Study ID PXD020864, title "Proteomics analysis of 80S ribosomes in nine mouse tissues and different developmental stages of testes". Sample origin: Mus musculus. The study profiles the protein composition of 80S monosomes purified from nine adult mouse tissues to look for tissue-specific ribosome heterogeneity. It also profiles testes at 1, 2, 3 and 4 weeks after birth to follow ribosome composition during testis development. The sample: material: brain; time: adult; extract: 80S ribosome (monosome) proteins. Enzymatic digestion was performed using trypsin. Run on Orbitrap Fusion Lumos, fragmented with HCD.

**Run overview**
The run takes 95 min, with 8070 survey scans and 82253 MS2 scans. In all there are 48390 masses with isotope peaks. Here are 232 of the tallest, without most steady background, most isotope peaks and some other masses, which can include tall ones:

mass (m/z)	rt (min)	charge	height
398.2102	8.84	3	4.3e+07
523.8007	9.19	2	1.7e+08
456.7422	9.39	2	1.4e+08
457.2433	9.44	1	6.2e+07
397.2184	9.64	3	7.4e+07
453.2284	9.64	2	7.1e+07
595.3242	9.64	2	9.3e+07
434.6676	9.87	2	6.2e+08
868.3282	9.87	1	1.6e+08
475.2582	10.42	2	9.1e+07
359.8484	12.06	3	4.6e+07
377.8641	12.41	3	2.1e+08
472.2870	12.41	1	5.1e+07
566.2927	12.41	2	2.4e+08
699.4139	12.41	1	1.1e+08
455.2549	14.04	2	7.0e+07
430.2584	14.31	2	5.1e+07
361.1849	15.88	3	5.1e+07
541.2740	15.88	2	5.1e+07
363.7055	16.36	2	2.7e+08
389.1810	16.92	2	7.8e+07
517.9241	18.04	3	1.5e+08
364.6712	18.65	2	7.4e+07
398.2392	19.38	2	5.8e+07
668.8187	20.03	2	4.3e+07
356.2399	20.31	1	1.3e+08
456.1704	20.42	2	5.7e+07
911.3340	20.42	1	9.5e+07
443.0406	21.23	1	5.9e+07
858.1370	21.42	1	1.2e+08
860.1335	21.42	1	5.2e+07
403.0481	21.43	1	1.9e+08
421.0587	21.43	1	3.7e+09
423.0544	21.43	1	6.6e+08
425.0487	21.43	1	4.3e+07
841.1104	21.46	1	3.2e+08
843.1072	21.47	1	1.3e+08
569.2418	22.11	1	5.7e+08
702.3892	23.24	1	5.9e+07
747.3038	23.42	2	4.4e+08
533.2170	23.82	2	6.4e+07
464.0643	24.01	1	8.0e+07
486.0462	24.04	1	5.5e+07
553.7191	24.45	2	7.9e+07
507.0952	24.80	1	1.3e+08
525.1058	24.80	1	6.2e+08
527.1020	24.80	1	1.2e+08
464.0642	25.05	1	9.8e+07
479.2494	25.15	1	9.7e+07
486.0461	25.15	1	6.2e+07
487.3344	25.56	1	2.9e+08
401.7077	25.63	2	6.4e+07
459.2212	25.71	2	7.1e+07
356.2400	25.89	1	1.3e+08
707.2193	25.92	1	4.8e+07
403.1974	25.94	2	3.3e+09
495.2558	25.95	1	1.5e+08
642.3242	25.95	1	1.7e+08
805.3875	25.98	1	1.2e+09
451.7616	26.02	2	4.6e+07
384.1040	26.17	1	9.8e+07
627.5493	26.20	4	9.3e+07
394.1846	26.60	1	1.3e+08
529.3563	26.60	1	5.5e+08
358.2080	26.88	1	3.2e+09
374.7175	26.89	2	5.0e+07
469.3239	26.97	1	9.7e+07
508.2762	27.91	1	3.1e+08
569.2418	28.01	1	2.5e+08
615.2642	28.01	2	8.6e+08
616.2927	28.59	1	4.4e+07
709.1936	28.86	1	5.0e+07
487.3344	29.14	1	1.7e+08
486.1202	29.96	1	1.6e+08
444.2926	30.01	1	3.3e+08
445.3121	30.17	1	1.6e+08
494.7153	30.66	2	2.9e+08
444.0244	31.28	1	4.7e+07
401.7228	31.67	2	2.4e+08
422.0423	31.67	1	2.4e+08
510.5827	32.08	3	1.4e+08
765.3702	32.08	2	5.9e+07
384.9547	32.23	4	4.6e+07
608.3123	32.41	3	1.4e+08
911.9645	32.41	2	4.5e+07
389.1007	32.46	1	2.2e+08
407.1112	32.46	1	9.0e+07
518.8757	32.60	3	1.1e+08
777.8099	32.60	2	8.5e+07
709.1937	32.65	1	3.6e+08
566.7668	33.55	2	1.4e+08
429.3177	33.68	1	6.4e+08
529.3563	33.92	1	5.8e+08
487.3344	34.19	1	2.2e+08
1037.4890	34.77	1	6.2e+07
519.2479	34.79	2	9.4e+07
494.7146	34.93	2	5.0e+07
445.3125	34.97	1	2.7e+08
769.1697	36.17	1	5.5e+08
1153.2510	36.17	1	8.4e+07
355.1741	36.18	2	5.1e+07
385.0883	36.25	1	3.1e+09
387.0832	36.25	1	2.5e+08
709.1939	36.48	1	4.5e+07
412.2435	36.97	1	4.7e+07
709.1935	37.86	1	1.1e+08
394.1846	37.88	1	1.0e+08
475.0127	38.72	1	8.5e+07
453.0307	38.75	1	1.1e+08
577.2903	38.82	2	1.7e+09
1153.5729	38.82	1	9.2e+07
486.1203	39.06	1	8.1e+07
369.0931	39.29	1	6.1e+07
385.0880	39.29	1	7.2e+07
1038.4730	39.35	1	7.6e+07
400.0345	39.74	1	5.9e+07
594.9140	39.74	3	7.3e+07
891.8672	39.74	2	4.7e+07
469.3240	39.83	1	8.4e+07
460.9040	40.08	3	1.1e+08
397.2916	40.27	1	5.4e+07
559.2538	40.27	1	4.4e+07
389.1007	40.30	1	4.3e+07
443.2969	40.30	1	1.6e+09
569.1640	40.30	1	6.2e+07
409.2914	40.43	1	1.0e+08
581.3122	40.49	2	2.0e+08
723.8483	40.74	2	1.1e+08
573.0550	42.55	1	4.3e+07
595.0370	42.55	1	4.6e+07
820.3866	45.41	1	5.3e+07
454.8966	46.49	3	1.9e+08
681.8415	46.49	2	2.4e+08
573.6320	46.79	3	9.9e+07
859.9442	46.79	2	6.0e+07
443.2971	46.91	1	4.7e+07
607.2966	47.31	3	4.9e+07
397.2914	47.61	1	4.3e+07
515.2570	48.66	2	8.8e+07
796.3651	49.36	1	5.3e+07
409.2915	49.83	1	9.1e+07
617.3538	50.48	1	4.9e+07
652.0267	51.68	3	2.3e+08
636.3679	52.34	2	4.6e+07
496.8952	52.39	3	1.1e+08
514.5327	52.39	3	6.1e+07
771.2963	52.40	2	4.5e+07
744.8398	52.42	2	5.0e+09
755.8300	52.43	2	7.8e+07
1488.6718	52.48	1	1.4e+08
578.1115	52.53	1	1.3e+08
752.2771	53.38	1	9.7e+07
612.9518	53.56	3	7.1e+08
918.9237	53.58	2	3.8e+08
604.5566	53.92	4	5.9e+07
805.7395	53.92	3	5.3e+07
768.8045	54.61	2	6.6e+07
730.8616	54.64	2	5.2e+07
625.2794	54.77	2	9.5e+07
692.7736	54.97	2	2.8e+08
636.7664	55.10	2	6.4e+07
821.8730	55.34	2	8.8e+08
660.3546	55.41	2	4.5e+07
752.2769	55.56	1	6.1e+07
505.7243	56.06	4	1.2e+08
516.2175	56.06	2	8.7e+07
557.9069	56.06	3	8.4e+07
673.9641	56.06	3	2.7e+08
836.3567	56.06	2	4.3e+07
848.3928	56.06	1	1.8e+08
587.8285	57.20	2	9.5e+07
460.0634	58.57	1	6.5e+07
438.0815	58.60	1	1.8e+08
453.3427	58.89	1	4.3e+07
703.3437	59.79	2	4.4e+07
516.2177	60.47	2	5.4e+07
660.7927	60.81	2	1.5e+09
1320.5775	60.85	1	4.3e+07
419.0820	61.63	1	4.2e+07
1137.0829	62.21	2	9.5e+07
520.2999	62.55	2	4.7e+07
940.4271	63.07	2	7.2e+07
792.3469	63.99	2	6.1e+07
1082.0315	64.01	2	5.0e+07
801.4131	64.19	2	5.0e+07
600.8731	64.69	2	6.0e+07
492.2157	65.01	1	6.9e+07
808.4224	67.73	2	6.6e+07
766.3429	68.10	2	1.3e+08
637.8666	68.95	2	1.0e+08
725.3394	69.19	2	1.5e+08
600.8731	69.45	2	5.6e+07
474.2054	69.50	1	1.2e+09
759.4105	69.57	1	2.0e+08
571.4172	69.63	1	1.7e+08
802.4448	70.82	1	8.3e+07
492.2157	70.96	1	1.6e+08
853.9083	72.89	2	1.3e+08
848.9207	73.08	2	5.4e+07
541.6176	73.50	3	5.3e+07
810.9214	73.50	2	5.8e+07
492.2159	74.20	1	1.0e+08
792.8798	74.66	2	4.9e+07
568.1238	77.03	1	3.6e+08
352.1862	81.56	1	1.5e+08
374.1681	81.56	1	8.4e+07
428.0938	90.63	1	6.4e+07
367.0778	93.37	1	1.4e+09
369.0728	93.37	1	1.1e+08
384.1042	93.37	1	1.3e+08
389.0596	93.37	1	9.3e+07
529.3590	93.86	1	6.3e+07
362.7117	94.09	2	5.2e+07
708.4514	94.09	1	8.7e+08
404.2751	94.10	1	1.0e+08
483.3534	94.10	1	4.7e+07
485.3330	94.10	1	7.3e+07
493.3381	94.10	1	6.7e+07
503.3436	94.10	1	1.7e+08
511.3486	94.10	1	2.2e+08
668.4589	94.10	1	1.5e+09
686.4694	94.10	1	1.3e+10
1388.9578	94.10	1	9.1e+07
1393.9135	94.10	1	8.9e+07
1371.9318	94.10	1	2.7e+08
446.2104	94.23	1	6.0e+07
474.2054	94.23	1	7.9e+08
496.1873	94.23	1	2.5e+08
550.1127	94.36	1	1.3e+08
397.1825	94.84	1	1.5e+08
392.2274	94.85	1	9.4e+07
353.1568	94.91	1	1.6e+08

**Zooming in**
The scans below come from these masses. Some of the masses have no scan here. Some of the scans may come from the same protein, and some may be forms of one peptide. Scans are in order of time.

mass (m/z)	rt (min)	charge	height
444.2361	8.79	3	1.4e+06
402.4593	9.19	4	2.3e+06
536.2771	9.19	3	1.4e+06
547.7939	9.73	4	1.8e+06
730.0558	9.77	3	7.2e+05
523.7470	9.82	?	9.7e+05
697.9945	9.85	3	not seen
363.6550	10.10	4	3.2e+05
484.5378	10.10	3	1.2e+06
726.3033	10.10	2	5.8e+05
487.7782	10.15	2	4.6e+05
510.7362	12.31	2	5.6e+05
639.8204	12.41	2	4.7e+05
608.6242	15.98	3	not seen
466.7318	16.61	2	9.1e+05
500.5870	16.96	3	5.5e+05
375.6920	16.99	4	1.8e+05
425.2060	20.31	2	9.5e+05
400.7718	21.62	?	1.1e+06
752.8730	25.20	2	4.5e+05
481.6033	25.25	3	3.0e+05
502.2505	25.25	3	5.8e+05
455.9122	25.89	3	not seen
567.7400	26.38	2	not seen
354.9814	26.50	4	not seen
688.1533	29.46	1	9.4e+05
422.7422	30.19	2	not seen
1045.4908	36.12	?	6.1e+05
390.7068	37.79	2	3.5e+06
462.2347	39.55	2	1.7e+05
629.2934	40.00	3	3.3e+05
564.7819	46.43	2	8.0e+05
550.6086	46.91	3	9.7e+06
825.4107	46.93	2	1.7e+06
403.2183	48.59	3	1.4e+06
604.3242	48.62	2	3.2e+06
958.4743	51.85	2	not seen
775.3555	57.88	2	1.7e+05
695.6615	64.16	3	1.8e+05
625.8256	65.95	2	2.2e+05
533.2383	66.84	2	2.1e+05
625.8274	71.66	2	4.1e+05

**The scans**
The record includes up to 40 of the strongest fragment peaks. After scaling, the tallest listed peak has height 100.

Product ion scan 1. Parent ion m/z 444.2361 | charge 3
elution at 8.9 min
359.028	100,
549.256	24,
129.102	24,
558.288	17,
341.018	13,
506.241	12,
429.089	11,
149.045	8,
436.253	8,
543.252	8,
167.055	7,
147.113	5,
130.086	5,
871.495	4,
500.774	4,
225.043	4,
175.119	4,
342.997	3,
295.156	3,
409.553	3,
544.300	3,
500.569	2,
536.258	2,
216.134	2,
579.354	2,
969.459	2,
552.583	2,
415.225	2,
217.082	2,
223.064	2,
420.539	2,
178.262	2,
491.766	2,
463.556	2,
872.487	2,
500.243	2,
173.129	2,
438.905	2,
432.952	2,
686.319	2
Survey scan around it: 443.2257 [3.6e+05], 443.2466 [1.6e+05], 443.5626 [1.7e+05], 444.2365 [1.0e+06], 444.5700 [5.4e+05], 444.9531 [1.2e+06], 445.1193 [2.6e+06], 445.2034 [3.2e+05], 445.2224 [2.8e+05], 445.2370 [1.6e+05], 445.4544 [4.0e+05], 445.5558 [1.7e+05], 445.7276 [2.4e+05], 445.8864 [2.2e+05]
Peptide call: SKDEPQRETLK
Confidence: firm
Source protein: CD9 antigen (Cd9, P40240)
Explained peaks: {"129.102": "y1-H2O", "558.288": "y9^2", "436.253": "y7^2", "147.113": "y1", "130.086": "y1-NH3", "871.495": "y7", "500.774": "y8^2", "536.258": "b9^2", "216.134": "b2", "415.225": "y10^3", "491.766": "y8-H2O^2"}

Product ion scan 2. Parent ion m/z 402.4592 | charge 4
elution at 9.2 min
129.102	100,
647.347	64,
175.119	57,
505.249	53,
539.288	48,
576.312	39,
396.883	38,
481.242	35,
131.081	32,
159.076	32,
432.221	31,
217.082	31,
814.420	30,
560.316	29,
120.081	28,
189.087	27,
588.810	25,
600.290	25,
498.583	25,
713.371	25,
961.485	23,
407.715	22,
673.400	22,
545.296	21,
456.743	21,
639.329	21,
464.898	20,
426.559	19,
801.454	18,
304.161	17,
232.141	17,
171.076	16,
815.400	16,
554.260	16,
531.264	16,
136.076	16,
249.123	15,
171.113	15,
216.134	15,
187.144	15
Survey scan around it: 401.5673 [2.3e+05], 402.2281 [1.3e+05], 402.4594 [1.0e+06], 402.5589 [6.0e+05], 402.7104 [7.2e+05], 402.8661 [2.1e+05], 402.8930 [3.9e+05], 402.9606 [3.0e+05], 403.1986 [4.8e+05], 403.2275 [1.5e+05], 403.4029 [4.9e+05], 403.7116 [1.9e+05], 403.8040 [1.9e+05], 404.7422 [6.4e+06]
Peptide call: LTDTSKFTGSHKER
Confidence: firm
Source protein: Tubulin polymerization-promoting protein (Tppp, Q7TQD2)
Explained peaks: {"175.119": "y1", "481.242": "y8^2", "814.420": "y7", "120.081": "immonium F", "588.810": "y10^2", "498.583": "y13^3", "713.371": "y6", "961.485": "y8", "407.715": "y7^2", "545.296": "y9^2", "639.329": "y11^2", "464.898": "y12^3", "426.559": "y11^3", "304.161": "y2", "187.144": "a2"}

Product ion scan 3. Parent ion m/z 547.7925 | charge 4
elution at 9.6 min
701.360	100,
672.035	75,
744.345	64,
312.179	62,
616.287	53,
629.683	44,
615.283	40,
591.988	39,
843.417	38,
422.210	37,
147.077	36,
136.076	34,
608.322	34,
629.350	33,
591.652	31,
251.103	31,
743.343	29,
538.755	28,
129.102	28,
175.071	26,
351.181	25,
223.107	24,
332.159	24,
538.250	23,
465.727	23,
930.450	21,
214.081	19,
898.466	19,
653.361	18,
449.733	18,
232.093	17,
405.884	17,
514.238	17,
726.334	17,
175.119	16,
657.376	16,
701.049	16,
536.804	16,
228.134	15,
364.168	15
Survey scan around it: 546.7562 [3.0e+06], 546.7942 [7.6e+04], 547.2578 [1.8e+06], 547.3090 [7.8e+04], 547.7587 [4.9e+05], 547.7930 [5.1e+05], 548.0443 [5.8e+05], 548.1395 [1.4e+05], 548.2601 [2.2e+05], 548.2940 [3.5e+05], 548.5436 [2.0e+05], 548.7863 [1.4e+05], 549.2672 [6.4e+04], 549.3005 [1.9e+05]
Peptide call: SSGALSVDKKPTSTKPSSSAPR
Confidence: good
Source protein: Microtubule-associated protein (Map4, E9PZ43)
Explained peaks: {"701.360": "y7", "672.035": "y20^3", "629.683": "y18^3 iso1", "591.988": "y17^3 iso1", "147.077": "a2", "608.322": "y12^2", "629.350": "y18^3", "591.652": "y17^3", "175.071": "b2", "351.181": "y7^2", "214.081": "b3-H2O", "232.093": "b3", "405.884": "y12^3", "175.119": "y1", "701.049": "y21^3"}

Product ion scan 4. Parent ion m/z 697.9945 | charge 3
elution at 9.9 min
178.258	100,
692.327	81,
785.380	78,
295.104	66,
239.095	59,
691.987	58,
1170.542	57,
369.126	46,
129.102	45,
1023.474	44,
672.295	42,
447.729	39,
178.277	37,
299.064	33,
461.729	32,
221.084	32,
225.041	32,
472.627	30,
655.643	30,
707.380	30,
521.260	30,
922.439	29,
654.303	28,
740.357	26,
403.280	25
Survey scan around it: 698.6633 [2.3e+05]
Peptide call: EREEQIHFSNDSNSSGKK
Confidence: good
Source protein: Microtubule-associated protein (Map4, E9PZ43)
Explained peaks: {"692.327": "p-NH3^3", "785.380": "b6", "691.987": "p-H2O^3", "1170.542": "y11", "129.102": "y1-H2O", "1023.474": "y10", "672.295": "b5", "922.439": "b7", "654.303": "y12^2"}

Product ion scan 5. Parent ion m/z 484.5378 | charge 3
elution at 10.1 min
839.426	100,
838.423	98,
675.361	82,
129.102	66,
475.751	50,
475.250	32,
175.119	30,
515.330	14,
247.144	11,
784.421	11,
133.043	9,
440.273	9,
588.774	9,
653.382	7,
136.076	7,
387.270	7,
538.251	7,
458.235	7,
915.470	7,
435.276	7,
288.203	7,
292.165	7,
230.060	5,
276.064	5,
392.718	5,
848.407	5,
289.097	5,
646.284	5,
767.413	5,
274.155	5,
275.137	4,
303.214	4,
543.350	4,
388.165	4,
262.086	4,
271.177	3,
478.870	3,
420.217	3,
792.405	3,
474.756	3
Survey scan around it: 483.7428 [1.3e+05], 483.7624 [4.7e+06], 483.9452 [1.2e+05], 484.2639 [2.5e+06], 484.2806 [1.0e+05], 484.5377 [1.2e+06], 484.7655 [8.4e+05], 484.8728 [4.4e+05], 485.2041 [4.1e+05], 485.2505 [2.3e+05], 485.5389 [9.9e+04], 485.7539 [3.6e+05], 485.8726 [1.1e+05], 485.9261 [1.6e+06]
Peptide call: C(cam)DTC(cam)MMNVHKR
Confidence: firm
Source protein: Protein kinase C beta type (Prkcb, P68404)
Explained peaks: {"175.119": "y1", "784.421": "y6", "133.043": "a1", "440.273": "y3", "588.774": "y9^2", "653.382": "y5", "538.251": "y8^2", "458.235": "y7^2", "915.470": "y7", "276.064": "b2", "392.718": "y6^2", "646.284": "y10^2", "303.214": "y2", "478.870": "p-NH3^3"}
Further peaks fit a co-eluting peptide: KYC(cam)QVIR, 2+, precursor 483.76. Ions: y2 288.203, b2 292.165, y3 387.270, y4 515.330, y5 675.361, b6 792.405, y6 838.423

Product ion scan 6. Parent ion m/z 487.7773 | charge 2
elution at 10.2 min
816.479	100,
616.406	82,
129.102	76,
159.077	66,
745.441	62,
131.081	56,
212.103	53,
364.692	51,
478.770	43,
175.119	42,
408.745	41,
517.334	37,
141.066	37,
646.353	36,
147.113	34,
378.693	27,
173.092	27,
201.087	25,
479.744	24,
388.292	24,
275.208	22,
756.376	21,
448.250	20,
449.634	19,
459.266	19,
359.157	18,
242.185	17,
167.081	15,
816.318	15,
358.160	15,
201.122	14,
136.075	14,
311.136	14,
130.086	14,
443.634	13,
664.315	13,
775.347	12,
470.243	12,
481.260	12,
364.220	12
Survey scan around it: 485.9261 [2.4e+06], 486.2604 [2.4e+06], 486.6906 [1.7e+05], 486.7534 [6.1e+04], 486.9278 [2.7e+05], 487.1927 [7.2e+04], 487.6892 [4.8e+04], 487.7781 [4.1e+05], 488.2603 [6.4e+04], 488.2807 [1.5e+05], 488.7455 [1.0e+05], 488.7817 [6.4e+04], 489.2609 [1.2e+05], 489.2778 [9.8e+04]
Peptide call: GTAEVELKK
Confidence: firm
Source protein: Pyruvate kinase PKM (Pkm, P52480)
Explained peaks: {"816.479": "y7", "616.406": "y5", "129.102": "y1-H2O", "159.077": "b2", "745.441": "y6", "131.081": "a2", "212.103": "b3-H2O", "478.770": "p-H2O^2", "408.745": "y7^2", "517.334": "y4", "141.066": "b2-H2O", "147.113": "y1", "173.092": "int. TA", "201.087": "int. AE", "388.292": "y3", "275.208": "y2", "459.266": "y8^2", "359.157": "b4", "242.185": "int. LK", "358.160": "int. EVE", "130.086": "y1-NH3", "364.220": "y6-H2O^2"}

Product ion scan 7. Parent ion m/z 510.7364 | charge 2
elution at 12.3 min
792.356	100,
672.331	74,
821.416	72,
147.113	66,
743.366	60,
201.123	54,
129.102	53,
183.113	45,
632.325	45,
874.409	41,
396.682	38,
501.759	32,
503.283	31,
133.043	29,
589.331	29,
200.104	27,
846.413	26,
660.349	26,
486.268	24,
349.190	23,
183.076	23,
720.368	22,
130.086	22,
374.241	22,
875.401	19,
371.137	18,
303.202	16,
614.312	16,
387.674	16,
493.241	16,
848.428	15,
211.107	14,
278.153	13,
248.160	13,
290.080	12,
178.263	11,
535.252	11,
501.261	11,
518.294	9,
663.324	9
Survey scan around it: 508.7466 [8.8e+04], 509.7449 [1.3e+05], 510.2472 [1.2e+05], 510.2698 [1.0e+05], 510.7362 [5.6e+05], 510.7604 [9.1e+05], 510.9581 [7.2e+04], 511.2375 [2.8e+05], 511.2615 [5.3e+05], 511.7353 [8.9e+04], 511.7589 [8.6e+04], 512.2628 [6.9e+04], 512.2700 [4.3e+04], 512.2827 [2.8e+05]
Peptide call: EVC(cam)EEAGVK
Confidence: firm
Source protein: Small ribosomal subunit protein eS10 (Gm49804, A0A3B2W864)
Explained peaks: {"792.356": "y7", "147.113": "y1", "201.123": "a2", "129.102": "y1-H2O", "632.325": "y6", "396.682": "y7^2", "503.283": "y5", "133.043": "immonium C(cam)", "130.086": "y1-NH3", "374.241": "y4", "371.137": "b3-H2O", "303.202": "y3", "614.312": "y6-H2O", "387.674": "y7-H2O^2", "211.107": "b2-H2O", "290.080": "int. C(cam)E"}
Further peaks fit a co-eluting peptide: RLTDADAMK, 2+, precursor 510.76. Ions: y2 278.153, y3 349.190, b4 486.268, y5 535.252, b6 672.331, b7 743.366, b8 874.409

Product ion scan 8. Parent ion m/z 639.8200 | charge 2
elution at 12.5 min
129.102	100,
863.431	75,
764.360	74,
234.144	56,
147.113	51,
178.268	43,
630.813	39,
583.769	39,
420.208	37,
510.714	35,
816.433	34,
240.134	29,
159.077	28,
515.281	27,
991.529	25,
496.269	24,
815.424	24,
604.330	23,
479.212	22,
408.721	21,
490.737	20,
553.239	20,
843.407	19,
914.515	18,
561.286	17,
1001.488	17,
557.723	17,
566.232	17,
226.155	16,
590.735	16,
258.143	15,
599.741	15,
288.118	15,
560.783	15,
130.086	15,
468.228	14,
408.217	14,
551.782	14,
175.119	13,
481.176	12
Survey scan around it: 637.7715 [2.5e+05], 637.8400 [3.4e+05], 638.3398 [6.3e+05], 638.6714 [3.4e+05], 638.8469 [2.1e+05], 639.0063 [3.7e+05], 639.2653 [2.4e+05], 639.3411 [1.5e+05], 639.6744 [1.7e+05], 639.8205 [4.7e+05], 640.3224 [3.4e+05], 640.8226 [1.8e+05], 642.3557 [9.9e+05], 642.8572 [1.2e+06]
Peptide call: TGEKVC(cam)ALGESK
Confidence: firm
Source protein: WD repeat-containing protein 1 (Wdr1, O88342)
Explained peaks: {"129.102": "y1-H2O", "863.431": "y8", "764.360": "y7", "234.144": "y2", "147.113": "y1", "630.813": "p-H2O^2", "420.208": "y4", "240.134": "int. EK-H2O", "159.077": "b2", "515.281": "b5", "991.529": "y9", "496.269": "y9^2", "604.330": "y6", "561.286": "y10^2 iso1", "258.143": "int. EK", "288.118": "b3", "560.783": "y10^2", "130.086": "y1-NH3", "551.782": "y10-H2O^2"}

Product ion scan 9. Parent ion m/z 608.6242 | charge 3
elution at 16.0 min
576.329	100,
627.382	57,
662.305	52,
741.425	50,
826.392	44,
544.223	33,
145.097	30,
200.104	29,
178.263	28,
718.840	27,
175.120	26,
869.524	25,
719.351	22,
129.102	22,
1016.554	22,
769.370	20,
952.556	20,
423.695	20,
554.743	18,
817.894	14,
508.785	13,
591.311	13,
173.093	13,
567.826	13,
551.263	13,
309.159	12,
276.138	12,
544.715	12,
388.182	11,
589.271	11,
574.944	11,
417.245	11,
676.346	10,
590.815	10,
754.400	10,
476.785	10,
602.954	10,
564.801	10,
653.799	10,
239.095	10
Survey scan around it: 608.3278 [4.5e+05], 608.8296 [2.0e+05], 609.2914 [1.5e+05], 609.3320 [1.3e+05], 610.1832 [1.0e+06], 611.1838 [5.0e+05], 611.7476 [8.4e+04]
Peptide call: TANTISKFDNN(deam)GNRDR
Confidence: good
Source protein: Protein kinase C beta type (Prkcb, P68404)
Explained peaks: {"662.305": "y11^2", "826.392": "y14^2", "145.097": "a2", "718.840": "y12^2", "175.120": "y1", "769.370": "y13^2", "423.695": "y7^2", "554.743": "y9^2", "173.093": "b2", "551.263": "y14^3", "309.159": "y5^2", "388.182": "b4", "574.944": "y15^3", "602.954": "p-NH3^3", "653.799": "y11-NH3^2"}

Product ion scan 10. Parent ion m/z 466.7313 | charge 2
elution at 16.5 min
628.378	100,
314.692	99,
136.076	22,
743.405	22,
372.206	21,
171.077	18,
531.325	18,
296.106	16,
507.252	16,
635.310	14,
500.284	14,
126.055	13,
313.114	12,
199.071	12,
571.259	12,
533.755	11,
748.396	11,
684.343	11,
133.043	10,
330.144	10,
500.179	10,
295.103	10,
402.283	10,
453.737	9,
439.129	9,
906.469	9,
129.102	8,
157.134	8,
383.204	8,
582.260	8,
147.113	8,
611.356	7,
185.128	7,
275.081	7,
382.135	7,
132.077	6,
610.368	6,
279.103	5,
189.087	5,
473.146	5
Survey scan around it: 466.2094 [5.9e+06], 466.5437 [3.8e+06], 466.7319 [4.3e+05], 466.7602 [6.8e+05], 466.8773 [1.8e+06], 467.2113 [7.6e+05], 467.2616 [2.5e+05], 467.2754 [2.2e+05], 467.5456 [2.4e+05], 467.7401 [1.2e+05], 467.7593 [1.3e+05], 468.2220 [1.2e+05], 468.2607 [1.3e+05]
Peptide call: FTIGDHSR
Confidence: good
Source protein: WD repeat-containing protein 1 (Wdr1, O88342)
Explained peaks: {"571.259": "y5", "684.343": "y6"}
Further peaks fit a co-eluting peptide: ESNC(cam)YDPERVK, 3+, precursor 466.21. Ions: y1 147.113, y3 402.283, y4 531.325, y5 628.378, y6 743.405, y7 906.469

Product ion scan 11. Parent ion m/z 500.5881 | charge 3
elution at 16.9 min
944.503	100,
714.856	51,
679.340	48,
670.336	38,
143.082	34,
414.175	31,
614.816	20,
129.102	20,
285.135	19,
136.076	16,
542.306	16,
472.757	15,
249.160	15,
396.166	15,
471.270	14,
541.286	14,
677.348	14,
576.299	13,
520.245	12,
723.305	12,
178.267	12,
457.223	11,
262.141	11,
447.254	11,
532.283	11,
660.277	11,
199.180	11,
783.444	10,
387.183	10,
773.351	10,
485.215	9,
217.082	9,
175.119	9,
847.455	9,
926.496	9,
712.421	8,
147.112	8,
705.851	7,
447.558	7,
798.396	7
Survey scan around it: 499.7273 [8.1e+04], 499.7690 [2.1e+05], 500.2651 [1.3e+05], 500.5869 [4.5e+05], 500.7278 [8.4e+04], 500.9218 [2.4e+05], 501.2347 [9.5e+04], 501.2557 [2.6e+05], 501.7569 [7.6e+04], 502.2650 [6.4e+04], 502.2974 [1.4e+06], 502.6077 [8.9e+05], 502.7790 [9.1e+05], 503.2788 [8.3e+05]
Peptide call: AAEFHPGLTEGKDK
Confidence: firm
Source protein: Microtubule-associated protein (Map4, E9PZ43)
Explained peaks: {"944.503": "y9", "714.856": "y13^2", "679.340": "y12^2", "670.336": "y12-H2O^2", "143.082": "b2", "414.175": "int. EFH", "614.816": "y11^2", "129.102": "y1-H2O", "285.135": "int. FH", "472.757": "y9^2", "396.166": "int. EFH-H2O", "541.286": "y10^2", "677.348": "y6", "576.299": "y5", "262.141": "y2", "447.254": "y4", "532.283": "y10-H2O^2", "485.215": "int. AEFH", "847.455": "y8", "926.496": "y9-H2O", "147.112": "y1", "705.851": "y13-H2O^2"}

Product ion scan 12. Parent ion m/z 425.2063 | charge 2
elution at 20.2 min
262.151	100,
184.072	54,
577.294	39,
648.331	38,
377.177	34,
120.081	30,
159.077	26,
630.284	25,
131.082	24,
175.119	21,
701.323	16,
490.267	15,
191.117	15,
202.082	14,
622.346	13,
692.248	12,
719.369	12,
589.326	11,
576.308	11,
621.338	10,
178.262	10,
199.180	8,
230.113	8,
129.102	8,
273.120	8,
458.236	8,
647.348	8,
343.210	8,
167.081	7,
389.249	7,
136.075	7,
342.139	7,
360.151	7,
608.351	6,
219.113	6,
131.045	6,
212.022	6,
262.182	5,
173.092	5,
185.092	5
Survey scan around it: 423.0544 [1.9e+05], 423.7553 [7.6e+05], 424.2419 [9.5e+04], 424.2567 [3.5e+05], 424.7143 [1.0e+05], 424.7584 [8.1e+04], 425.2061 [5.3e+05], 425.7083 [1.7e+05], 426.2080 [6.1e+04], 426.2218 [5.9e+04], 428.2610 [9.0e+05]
Peptide call: (carb)-SASADLSR
Confidence: fair
Runners-up: (carb)-SAASDLSR (speculative)
Two adjacent residues could be the other way round.
Source protein: Microtubule-associated protein (Map4, E9PZ43), if the peptide is right
Explained peaks for the first candidate: {"262.151": "y2", "184.072": "b2-H2O", "648.331": "y6", "159.077": "int. AS", "131.082": "int. AS-CO", "175.119": "y1", "202.082": "b2", "719.369": "y7", "230.113": "int. ASA", "342.139": "b4-H2O", "360.151": "b4", "131.045": "b1"}

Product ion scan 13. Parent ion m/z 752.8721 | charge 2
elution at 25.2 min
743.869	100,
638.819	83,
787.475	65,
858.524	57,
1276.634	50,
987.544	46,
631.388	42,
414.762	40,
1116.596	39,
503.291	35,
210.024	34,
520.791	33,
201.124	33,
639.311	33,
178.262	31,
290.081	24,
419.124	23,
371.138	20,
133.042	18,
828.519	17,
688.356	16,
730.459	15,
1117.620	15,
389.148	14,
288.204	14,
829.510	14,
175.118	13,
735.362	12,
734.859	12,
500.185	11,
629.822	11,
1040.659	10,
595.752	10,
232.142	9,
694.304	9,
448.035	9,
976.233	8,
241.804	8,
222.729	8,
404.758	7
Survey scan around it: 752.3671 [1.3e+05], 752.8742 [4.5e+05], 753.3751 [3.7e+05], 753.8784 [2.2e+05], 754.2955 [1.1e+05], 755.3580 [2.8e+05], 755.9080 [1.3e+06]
Relative to scan 7, the neutral mass is about 484.27 Da heavier. Shifted by that mass: that scan's y1 to 631.388 (y6 here), y3 to 787.475 (y8 here), y4 to 858.524 (y9 here), y5 to 987.544 (y10 here), y6 to 1116.596 (y11 here).
Peptide call: EVC(cam)EEAGVKGTLGR
Confidence: firm
Source protein: Small ribosomal subunit protein eS10 (Gm49804, A0A3B2W864)
Explained peaks: {"743.869": "p-H2O^2", "638.819": "y12^2", "787.475": "y8", "858.524": "y9", "1276.634": "y12", "987.544": "y10", "631.388": "y6", "1116.596": "y11", "503.291": "y5", "201.124": "a2", "290.081": "int. C(cam)E", "419.124": "int. C(cam)EE", "371.138": "b3-H2O", "133.042": "immonium C(cam)", "688.356": "y13^2", "730.459": "y7", "389.148": "b3", "175.118": "y1", "500.185": "b4-H2O", "629.822": "y12-H2O^2", "232.142": "y2"}

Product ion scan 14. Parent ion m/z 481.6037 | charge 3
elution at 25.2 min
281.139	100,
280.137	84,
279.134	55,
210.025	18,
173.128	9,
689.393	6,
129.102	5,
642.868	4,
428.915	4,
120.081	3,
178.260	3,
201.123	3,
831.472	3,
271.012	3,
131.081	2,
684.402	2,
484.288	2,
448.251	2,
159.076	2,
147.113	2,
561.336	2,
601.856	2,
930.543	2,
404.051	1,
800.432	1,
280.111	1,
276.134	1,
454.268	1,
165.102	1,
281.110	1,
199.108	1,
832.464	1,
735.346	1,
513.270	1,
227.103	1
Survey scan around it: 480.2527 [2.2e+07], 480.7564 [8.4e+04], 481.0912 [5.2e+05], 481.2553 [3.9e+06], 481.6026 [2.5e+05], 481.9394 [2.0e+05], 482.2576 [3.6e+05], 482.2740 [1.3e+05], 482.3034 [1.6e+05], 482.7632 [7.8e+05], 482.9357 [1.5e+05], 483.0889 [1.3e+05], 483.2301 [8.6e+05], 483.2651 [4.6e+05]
Peptide call: GTPEKVFTVSHIK
Confidence: good
Source protein: Synaptic vesicle glycoprotein 2B (Sv2b, Q8BG39)
Explained peaks: {"129.102": "y1-H2O", "642.868": "y11^2", "428.915": "y11^3", "120.081": "immonium F", "831.472": "y7", "131.081": "a2", "684.402": "y6", "484.288": "y4", "159.076": "b2", "147.113": "y1", "930.543": "y8", "513.270": "b5"}

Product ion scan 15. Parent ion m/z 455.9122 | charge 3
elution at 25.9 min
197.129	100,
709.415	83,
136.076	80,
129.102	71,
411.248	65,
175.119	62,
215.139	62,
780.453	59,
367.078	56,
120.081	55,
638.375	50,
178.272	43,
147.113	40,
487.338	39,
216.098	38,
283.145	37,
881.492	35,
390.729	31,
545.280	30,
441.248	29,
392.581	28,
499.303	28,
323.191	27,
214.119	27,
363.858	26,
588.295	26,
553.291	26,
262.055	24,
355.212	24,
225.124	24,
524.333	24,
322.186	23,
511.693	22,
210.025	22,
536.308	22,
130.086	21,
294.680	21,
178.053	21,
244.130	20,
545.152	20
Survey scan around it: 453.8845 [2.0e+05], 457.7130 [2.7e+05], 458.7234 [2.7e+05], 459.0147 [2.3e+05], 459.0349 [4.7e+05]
Peptide call: ELQNTAANLHVR
Confidence: firm
Source protein: Secretory carrier-associated membrane protein 2 (Scamp2, Q9ERN0)
Explained peaks: {"709.415": "y6", "411.248": "y3", "175.119": "y1", "215.139": "a2", "780.453": "y7", "638.375": "y5", "881.492": "y8", "390.729": "y7^2", "441.248": "y8^2", "553.291": "y10-H2O^2", "355.212": "y6^2", "225.124": "b2-H2O", "524.333": "y4", "244.130": "int. TAA"}

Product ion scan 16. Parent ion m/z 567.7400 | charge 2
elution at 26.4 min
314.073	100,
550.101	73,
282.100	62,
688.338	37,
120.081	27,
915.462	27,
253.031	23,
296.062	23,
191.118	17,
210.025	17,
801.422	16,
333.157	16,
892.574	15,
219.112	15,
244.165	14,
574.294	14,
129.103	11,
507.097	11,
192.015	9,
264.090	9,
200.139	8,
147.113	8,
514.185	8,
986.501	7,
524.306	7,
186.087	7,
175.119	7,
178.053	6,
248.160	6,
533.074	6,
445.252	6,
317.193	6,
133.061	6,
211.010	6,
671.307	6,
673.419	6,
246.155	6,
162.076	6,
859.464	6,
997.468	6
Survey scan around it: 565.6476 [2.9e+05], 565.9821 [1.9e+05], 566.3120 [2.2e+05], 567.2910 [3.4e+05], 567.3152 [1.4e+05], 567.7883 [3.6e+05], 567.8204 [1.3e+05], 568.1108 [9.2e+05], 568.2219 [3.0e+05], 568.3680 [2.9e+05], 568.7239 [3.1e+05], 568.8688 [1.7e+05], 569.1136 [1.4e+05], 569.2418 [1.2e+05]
Peptide call: (ac)-MEEEEGAAAR
Confidence: good
Source protein: Mitogen-activated protein kinase kinase kinase 10 (Map3k10, Q66L42)
Explained peaks: {"574.294": "y6", "175.119": "y1", "445.252": "y5", "317.193": "y3", "246.155": "y2"}
Further peaks fit a co-eluting peptide: FANLNEQAAR, 2+, precursor 567.29. Ions: b2 219.112, b3 333.157, y6 688.338, y7 801.422, y8 915.462, y9 986.501

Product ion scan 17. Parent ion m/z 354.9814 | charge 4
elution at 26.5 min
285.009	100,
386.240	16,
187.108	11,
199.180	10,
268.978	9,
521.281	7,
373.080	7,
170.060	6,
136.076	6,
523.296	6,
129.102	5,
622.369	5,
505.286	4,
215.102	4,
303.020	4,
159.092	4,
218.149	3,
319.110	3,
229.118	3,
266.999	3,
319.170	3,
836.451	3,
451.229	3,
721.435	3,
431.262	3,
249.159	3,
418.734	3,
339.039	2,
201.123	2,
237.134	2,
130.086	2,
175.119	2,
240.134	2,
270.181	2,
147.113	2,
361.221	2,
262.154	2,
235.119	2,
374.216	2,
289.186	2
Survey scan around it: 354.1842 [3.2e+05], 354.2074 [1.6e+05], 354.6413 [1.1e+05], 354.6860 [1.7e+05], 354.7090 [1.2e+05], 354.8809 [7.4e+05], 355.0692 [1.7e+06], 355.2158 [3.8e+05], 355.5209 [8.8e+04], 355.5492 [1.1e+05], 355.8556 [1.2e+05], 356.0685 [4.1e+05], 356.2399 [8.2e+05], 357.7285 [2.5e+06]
Peptide call: ILKLLDVVHPAAK
Confidence: good
Source protein: T-complex protein 1 subunit eta (Cct7, P80313)
Explained peaks: {"386.240": "y4", "199.180": "a2", "523.296": "y5", "129.102": "y1-H2O", "622.369": "y6", "218.149": "y2", "836.451": "y8", "451.229": "int. DVVH", "721.435": "y7", "418.734": "y8^2", "201.123": "y2-NH3", "130.086": "y1-NH3", "240.134": "int. PAA", "147.113": "y1", "361.221": "y7^2", "262.154": "y5^2", "289.186": "y3"}

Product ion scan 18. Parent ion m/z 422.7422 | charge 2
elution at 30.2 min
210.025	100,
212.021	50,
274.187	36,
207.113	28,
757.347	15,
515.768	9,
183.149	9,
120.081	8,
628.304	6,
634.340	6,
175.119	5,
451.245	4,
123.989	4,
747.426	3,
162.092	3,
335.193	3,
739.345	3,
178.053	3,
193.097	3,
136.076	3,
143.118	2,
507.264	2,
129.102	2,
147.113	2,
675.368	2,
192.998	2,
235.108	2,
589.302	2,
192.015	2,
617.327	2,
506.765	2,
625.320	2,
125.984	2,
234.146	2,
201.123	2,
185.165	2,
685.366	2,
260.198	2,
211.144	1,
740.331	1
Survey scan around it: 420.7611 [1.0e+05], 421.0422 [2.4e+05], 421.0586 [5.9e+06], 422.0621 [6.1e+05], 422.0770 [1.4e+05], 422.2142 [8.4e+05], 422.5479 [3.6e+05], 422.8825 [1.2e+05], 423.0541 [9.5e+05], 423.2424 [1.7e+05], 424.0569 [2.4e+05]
Peptide call: PIEAVTSK
Confidence: fair
Source protein: Src substrate cortactin (Cttn, Q60598), if the peptide is right
Explained peaks: {"183.149": "a2", "634.340": "y6", "747.426": "y7", "335.193": "y3", "129.102": "y1-H2O", "147.113": "y1", "234.146": "y2", "211.144": "b2"}

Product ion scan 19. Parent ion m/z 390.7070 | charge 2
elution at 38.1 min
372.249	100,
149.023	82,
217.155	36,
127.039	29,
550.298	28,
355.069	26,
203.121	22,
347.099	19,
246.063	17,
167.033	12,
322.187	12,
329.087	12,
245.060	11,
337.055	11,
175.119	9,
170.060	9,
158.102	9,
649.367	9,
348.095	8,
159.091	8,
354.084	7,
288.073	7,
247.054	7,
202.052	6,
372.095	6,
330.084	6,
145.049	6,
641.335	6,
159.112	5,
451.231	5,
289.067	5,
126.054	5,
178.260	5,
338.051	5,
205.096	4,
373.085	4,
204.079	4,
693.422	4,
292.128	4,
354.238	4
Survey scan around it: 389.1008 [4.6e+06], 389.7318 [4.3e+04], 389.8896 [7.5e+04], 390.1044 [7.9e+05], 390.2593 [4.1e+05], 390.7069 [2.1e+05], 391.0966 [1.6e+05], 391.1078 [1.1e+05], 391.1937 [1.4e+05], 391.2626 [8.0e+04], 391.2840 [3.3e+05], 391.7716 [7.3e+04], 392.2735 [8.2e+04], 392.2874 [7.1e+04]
Peptide call: no peptide assigned

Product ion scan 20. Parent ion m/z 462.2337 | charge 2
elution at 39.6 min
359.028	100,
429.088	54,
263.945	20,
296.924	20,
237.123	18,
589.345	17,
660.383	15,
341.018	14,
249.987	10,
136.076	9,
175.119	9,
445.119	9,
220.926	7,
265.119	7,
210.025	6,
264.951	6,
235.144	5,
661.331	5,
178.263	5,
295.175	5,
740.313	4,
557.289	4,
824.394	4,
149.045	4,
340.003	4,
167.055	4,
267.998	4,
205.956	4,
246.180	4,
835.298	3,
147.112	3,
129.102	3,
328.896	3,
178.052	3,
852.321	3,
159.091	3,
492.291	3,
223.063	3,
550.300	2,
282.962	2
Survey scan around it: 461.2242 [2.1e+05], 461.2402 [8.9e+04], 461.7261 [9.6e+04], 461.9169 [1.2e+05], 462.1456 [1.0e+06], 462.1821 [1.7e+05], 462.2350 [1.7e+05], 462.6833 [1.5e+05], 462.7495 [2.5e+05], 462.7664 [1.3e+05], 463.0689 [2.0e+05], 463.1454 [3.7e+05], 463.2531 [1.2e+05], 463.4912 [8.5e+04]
Peptide call: VYNWDVK
Confidence: good
Source protein: Prefoldin subunit 3 (Vbp1, P61759)
Explained peaks: {"136.076": "immonium Y", "235.144": "a2", "661.331": "y5", "824.394": "y6", "246.180": "y2", "147.112": "y1", "129.102": "y1-H2O", "159.091": "immonium W"}

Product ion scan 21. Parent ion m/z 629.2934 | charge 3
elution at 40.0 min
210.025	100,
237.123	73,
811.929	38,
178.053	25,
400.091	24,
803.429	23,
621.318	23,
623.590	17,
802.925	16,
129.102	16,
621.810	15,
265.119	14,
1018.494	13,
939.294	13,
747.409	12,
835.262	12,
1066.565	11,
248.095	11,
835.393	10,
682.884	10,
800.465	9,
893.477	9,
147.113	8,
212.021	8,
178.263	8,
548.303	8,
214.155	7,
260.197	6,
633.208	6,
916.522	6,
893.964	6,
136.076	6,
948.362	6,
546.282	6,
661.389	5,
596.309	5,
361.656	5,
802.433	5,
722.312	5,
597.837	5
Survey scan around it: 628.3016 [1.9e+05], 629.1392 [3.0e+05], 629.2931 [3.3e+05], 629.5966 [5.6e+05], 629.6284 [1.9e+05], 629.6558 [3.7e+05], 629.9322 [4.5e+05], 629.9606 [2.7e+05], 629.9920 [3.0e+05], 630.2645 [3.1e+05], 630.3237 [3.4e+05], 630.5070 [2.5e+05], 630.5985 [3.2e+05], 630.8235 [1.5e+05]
Peptide call: MSM(ox)KEVDEQMLSVQSK
Confidence: tentative
Runners-up: MSMKEVDEQM(ox)LSVQSK (speculative); M(ox)SMKEVDEQMLSVQSK (speculative)
Localization is not certain.
Source protein: Tubulin beta-4A chain (Tubb4a, Q9D6F9)
Explained peaks for the first candidate: {"129.102": "y1-H2O", "147.113": "y1", "548.303": "y5", "948.362": "b8-H2O", "661.389": "y6", "722.312": "b6"}

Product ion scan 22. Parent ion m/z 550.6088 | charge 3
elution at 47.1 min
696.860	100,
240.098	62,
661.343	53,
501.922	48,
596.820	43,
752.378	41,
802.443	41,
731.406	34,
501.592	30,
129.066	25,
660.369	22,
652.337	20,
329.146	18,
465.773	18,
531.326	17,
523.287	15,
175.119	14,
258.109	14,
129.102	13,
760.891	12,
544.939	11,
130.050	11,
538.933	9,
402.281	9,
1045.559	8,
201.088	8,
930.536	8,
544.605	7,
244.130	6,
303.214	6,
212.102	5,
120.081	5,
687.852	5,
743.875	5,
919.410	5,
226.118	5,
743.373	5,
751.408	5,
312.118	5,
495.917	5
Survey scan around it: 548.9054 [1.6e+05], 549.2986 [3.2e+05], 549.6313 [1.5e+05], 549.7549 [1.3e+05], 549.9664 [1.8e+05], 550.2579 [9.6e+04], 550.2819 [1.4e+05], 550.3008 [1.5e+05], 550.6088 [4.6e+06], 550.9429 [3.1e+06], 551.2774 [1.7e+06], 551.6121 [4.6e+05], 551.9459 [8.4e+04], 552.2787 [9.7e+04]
Peptide call: (ac)-SQAEFDKAAEEVKR
Confidence: firm
Source protein: Acyl-CoA-binding protein (Dbi, P31786)
Explained peaks: {"696.860": "y12^2", "240.098": "b2-H2O", "661.343": "y11^2", "596.820": "y10^2", "752.378": "y13-NH3^2", "802.443": "y7", "731.406": "y6", "660.369": "y5", "652.337": "y11-H2O^2", "329.146": "b3", "465.773": "y8^2", "531.326": "y4", "523.287": "y9^2", "175.119": "y1", "258.109": "b2", "760.891": "y13^2", "544.939": "p-NH3^3", "130.050": "b1", "402.281": "y3", "1045.559": "y9", "201.088": "int. AE", "930.536": "y8", "544.605": "p-H2O^3", "244.130": "int. DK", "303.214": "y2", "120.081": "immonium F", "687.852": "y12-H2O^2", "919.410": "b8", "312.118": "b3-NH3"}

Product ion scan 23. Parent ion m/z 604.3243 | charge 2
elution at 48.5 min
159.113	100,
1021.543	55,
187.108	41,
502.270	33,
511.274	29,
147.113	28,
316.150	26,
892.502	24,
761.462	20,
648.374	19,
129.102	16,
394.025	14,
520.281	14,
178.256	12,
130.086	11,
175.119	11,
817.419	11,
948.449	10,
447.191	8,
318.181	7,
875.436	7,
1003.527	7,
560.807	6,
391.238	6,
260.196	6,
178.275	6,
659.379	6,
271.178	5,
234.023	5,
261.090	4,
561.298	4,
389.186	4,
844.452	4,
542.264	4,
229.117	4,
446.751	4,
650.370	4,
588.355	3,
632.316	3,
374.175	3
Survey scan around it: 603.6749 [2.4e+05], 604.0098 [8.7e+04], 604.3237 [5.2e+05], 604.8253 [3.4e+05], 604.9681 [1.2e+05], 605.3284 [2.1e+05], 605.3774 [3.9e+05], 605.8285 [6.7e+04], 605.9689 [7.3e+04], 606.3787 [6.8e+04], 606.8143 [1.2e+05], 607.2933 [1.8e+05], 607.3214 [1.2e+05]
Peptide call: SVEMLKEMIK
Confidence: firm
Source protein: Pyruvate kinase PKM (Pkm, P52480)
Explained peaks: {"159.113": "a2", "1021.543": "y8", "187.108": "b2", "502.270": "y4-H2O", "511.274": "y8^2", "147.113": "y1", "316.150": "b3", "892.502": "y7", "761.462": "y6", "648.374": "y5", "129.102": "y1-H2O", "520.281": "y4", "130.086": "y1-NH3", "817.419": "b7", "948.449": "b8", "447.191": "b4", "1003.527": "y8-H2O", "560.807": "y9^2", "391.238": "y3", "260.196": "y2", "261.090": "int. EM", "389.186": "int. KEM", "542.264": "b5-H2O", "229.117": "int. VE", "446.751": "y7^2", "374.175": "int. EML"}

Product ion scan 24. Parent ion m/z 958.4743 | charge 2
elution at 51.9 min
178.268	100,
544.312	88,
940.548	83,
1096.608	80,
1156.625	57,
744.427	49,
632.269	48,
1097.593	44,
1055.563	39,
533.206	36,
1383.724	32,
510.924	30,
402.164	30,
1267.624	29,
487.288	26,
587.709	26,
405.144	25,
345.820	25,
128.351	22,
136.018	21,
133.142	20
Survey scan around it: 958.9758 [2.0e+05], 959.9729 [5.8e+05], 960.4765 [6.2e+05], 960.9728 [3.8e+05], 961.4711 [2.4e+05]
Peptide call: MSDAQVQTDPVSIGPVGKS
Confidence: firm
Source protein: Breast carcinoma-amplified sequence 1 homolog (Bcas1, Q80YN3)
Explained peaks: {"544.312": "y6", "940.548": "y10", "1156.625": "y12", "744.427": "y8", "632.269": "b6", "1055.563": "y11", "533.206": "b5", "1383.724": "y14", "402.164": "int. SDAQ", "487.288": "y5", "405.144": "b4"}

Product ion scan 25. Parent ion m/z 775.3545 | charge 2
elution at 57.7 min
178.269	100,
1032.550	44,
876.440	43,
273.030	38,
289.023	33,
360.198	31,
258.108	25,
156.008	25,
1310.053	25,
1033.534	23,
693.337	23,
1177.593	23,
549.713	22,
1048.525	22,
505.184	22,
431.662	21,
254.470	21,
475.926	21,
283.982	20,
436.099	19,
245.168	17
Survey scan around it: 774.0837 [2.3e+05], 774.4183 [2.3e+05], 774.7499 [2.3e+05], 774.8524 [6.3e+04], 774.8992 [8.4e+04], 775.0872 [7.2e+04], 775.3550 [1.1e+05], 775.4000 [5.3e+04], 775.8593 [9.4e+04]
Peptide call: EQENEEKEKEEK picked at isotope +1
Confidence: tentative
Runners-up: GWEEGVAQM(ox)SVGQR (speculative)
More than one sequence is compatible with the scan.
Source protein: Protein phosphatase 1 regulatory subunit 12A (Ppp1r12a, Q9DBR7), if the peptide is right
Explained peaks for the first candidate: {"258.108": "b2", "1048.525": "y8"}

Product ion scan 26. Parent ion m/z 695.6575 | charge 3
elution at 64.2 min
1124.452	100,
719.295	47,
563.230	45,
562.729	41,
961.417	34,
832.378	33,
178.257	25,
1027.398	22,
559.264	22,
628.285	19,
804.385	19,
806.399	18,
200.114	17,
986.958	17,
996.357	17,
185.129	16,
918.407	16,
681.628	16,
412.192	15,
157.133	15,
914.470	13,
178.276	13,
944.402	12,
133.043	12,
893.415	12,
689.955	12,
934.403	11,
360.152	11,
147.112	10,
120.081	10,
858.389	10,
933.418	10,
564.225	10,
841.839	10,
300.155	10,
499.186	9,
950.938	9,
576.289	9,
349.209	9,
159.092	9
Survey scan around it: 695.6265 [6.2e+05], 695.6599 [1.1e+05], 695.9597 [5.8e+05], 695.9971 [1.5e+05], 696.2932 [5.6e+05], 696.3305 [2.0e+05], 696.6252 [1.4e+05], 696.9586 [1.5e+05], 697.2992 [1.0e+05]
Peptide call: IADFGMC(cam)KENIWDGVTTK
Confidence: good
Source protein: Protein kinase C beta type (Prkcb, P68404)
Explained peaks: {"961.417": "b17-NH3^2", "806.399": "y7", "185.129": "b2", "157.133": "a2", "133.043": "immonium C(cam)", "893.415": "y15^2", "147.112": "y1", "120.081": "immonium F", "300.155": "b3", "950.938": "y16^2", "349.209": "y3", "159.092": "immonium W"}

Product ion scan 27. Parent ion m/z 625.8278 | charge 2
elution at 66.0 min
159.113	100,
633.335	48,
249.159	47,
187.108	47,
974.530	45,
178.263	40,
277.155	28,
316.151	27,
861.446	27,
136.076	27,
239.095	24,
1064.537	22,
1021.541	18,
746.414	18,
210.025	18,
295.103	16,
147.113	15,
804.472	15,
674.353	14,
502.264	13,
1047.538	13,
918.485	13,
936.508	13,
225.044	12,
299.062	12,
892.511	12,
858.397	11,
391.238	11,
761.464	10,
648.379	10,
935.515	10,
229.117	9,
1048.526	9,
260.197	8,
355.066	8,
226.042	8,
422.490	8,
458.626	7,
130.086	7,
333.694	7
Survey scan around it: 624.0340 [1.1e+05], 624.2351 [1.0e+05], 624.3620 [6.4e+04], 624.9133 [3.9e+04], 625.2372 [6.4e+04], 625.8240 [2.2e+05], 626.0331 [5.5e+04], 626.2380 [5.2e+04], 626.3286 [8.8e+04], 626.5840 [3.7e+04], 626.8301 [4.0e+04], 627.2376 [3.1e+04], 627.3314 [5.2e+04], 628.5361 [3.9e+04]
Relative to scan 23, the neutral mass is about 43.01 Da heavier. Recurring here: that scan's b2, b3, y1, y2 and y3. Moved by the same mass: scan 23's y6 to 804.472, y7 to 935.515, y8 to 1064.537.
Peptide call: SVEMLK(carb)EMIK
Confidence: fair
Source protein: Pyruvate kinase PKM (Pkm, P52480), if the peptide is right
Explained peaks: {"159.113": "a2", "187.108": "b2", "316.151": "b3", "1064.537": "y8", "147.113": "y1", "804.472": "y6", "674.353": "y5-NH3", "502.264": "y4-H2O", "1047.538": "y8-NH3", "918.485": "y7-NH3", "391.238": "y3", "935.515": "y7", "260.197": "y2", "130.086": "y1-NH3"}

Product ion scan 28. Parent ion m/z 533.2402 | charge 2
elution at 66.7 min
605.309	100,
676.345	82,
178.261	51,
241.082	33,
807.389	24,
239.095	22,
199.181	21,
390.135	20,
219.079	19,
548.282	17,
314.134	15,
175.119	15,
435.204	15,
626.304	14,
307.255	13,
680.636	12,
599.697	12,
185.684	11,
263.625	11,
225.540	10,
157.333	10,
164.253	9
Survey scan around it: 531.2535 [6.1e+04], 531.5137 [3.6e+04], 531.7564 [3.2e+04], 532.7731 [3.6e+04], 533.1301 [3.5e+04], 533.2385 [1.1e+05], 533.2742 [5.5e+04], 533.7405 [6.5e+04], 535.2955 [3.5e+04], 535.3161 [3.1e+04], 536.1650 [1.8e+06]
Peptide call: (ac)-TDMAGLMER
Confidence: firm
Source protein: Adenylyl cyclase-associated protein 2 (Cap2, Q9CYT6)
Explained peaks: {"605.309": "y5", "676.345": "y6", "241.082": "b2-H2O", "807.389": "y7", "390.135": "b3", "548.282": "y4", "175.119": "y1", "435.204": "y3"}

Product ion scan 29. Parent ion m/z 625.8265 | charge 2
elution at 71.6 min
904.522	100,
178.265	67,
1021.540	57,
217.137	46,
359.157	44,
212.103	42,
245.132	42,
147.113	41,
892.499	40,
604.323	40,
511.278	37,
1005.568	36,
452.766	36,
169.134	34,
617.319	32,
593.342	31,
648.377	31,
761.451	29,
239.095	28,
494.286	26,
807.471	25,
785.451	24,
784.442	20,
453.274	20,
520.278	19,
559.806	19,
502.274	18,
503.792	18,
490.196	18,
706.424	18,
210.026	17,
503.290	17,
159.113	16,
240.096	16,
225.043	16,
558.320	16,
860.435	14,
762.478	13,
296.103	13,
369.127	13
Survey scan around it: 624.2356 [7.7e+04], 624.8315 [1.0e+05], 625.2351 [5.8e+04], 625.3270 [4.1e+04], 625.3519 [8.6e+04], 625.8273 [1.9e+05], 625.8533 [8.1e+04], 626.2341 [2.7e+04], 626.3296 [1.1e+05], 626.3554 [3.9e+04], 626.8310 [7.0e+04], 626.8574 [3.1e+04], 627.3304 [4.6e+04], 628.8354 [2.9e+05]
Compared with scan 23, the neutral mass is about 43.00 Da heavier. The peaks in common include that scan's y1, y4, y5, y6, y7, y8 and y8^2. Moved by the same mass: scan 23's b3 to 359.157, b4 to 490.196.
Peptide call: (carb)-SVEMLKEMIK
Confidence: good
Source protein: Pyruvate kinase PKM (Pkm, P52480)
Explained peaks: {"1021.540": "y8", "359.157": "b3", "212.103": "b2-H2O", "147.113": "y1", "892.499": "y7", "511.278": "y8^2", "617.319": "p-NH3^2", "648.377": "y5", "761.451": "y6", "520.278": "y4", "502.274": "y4-H2O", "490.196": "b4"}

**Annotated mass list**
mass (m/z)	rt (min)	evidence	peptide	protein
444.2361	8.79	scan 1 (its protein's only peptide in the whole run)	SKDEPQRETLK	Cd9 (rests on one peptide)
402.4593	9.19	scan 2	LTDTSKFTGSHKER	Tppp
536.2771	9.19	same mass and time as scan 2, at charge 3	LTDTSKFTGSHKER	Tppp
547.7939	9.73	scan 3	SSGALSVDKKPTSTKPSSSAPR	Map4
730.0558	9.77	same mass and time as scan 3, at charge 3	SSGALSVDKKPTSTKPSSSAPR	Map4
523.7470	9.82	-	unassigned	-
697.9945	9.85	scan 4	EREEQIHFSNDSNSSGKK	Map4
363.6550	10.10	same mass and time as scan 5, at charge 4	C(cam)DTC(cam)MMNVHKR	Prkcb
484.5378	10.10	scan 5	C(cam)DTC(cam)MMNVHKR	Prkcb
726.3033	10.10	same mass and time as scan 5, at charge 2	C(cam)DTC(cam)MMNVHKR	Prkcb
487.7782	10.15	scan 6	GTAEVELKK	Pkm
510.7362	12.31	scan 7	EVC(cam)EEAGVK	Small ribosomal subunit protein eS10 (A0A3B2W864)
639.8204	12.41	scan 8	TGEKVC(cam)ALGESK	Wdr1
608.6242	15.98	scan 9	TANTISKFDNN(deam)GNRDR	Prkcb
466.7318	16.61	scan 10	FTIGDHSR	Wdr1
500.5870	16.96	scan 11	AAEFHPGLTEGKDK	Map4
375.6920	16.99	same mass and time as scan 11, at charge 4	AAEFHPGLTEGKDK	Map4
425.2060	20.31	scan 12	(carb)-SASADLSR (uncertain)	Map4, if the peptide is right
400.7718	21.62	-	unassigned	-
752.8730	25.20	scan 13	EVC(cam)EEAGVKGTLGR	Small ribosomal subunit protein eS10 (A0A3B2W864)
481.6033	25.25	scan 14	GTPEKVFTVSHIK	Sv2b
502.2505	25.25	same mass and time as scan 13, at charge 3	EVC(cam)EEAGVKGTLGR	Small ribosomal subunit protein eS10 (A0A3B2W864)
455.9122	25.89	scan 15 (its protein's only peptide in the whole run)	ELQNTAANLHVR	Scamp2 (rests on one peptide)
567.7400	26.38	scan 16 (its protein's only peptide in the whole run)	(ac)-MEEEEGAAAR	Map3k10 (rests on one peptide)
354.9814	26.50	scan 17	ILKLLDVVHPAAK	Cct7
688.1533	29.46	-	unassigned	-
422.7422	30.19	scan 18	PIEAVTSK (uncertain)	Cttn, if the peptide is right
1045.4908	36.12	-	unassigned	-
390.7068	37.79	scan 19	unassigned	-
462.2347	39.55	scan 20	VYNWDVK	Vbp1
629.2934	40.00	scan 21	MSM(ox)KEVDEQMLSVQSK (site uncertain)	Tubb4a
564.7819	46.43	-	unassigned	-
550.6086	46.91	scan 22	(ac)-SQAEFDKAAEEVKR	Dbi
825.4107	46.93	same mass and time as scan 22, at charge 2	(ac)-SQAEFDKAAEEVKR	Dbi
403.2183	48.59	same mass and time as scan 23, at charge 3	SVEMLKEMIK	Pkm
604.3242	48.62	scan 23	SVEMLKEMIK	Pkm
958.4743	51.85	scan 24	MSDAQVQTDPVSIGPVGKS	Bcas1
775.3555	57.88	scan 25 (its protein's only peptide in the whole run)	EQENEEKEKEEK picked at isotope +1 (uncertain)	Ppp1r12a, if the peptide is right (rests on one peptide)
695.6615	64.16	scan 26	IADFGMC(cam)KENIWDGVTTK	Prkcb
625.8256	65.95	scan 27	SVEMLK(carb)EMIK (uncertain)	Pkm, if the peptide is right
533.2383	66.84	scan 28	(ac)-TDMAGLMER	Cap2
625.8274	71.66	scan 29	(carb)-SVEMLKEMIK	Pkm

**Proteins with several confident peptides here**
- Scans 3, 4 and 11: 3 peptides of Microtubule-associated protein (Map4, E9PZ43). These scans cover residues 130-143, 391-408 and 718-739 of its 933 residues. Scan 12 may belong here too.
- Scans 5, 9 and 26: 3 peptides of Protein kinase C beta type (Prkcb, P68404). These scans cover residues 132-142, 321-336 and 482-499 of its 671 residues.
- Scans 6, 23 and 29: 2 peptides of Pyruvate kinase PKM (Pkm, P52480). These scans cover residues 57-66 and 128-136 of its 531 residues. Scan 27 may belong here too.
- Scans 7 and 13: 2 peptides of Small ribosomal subunit protein eS10 (Gm49804, A0A3B2W864). These scans cover residues 185-198 of its 287 residues.
- Scans 8 and 10: 2 peptides of WD repeat-containing protein 1 (Wdr1, O88342). These scans cover residues 183-190 and 220-231 of its 606 residues.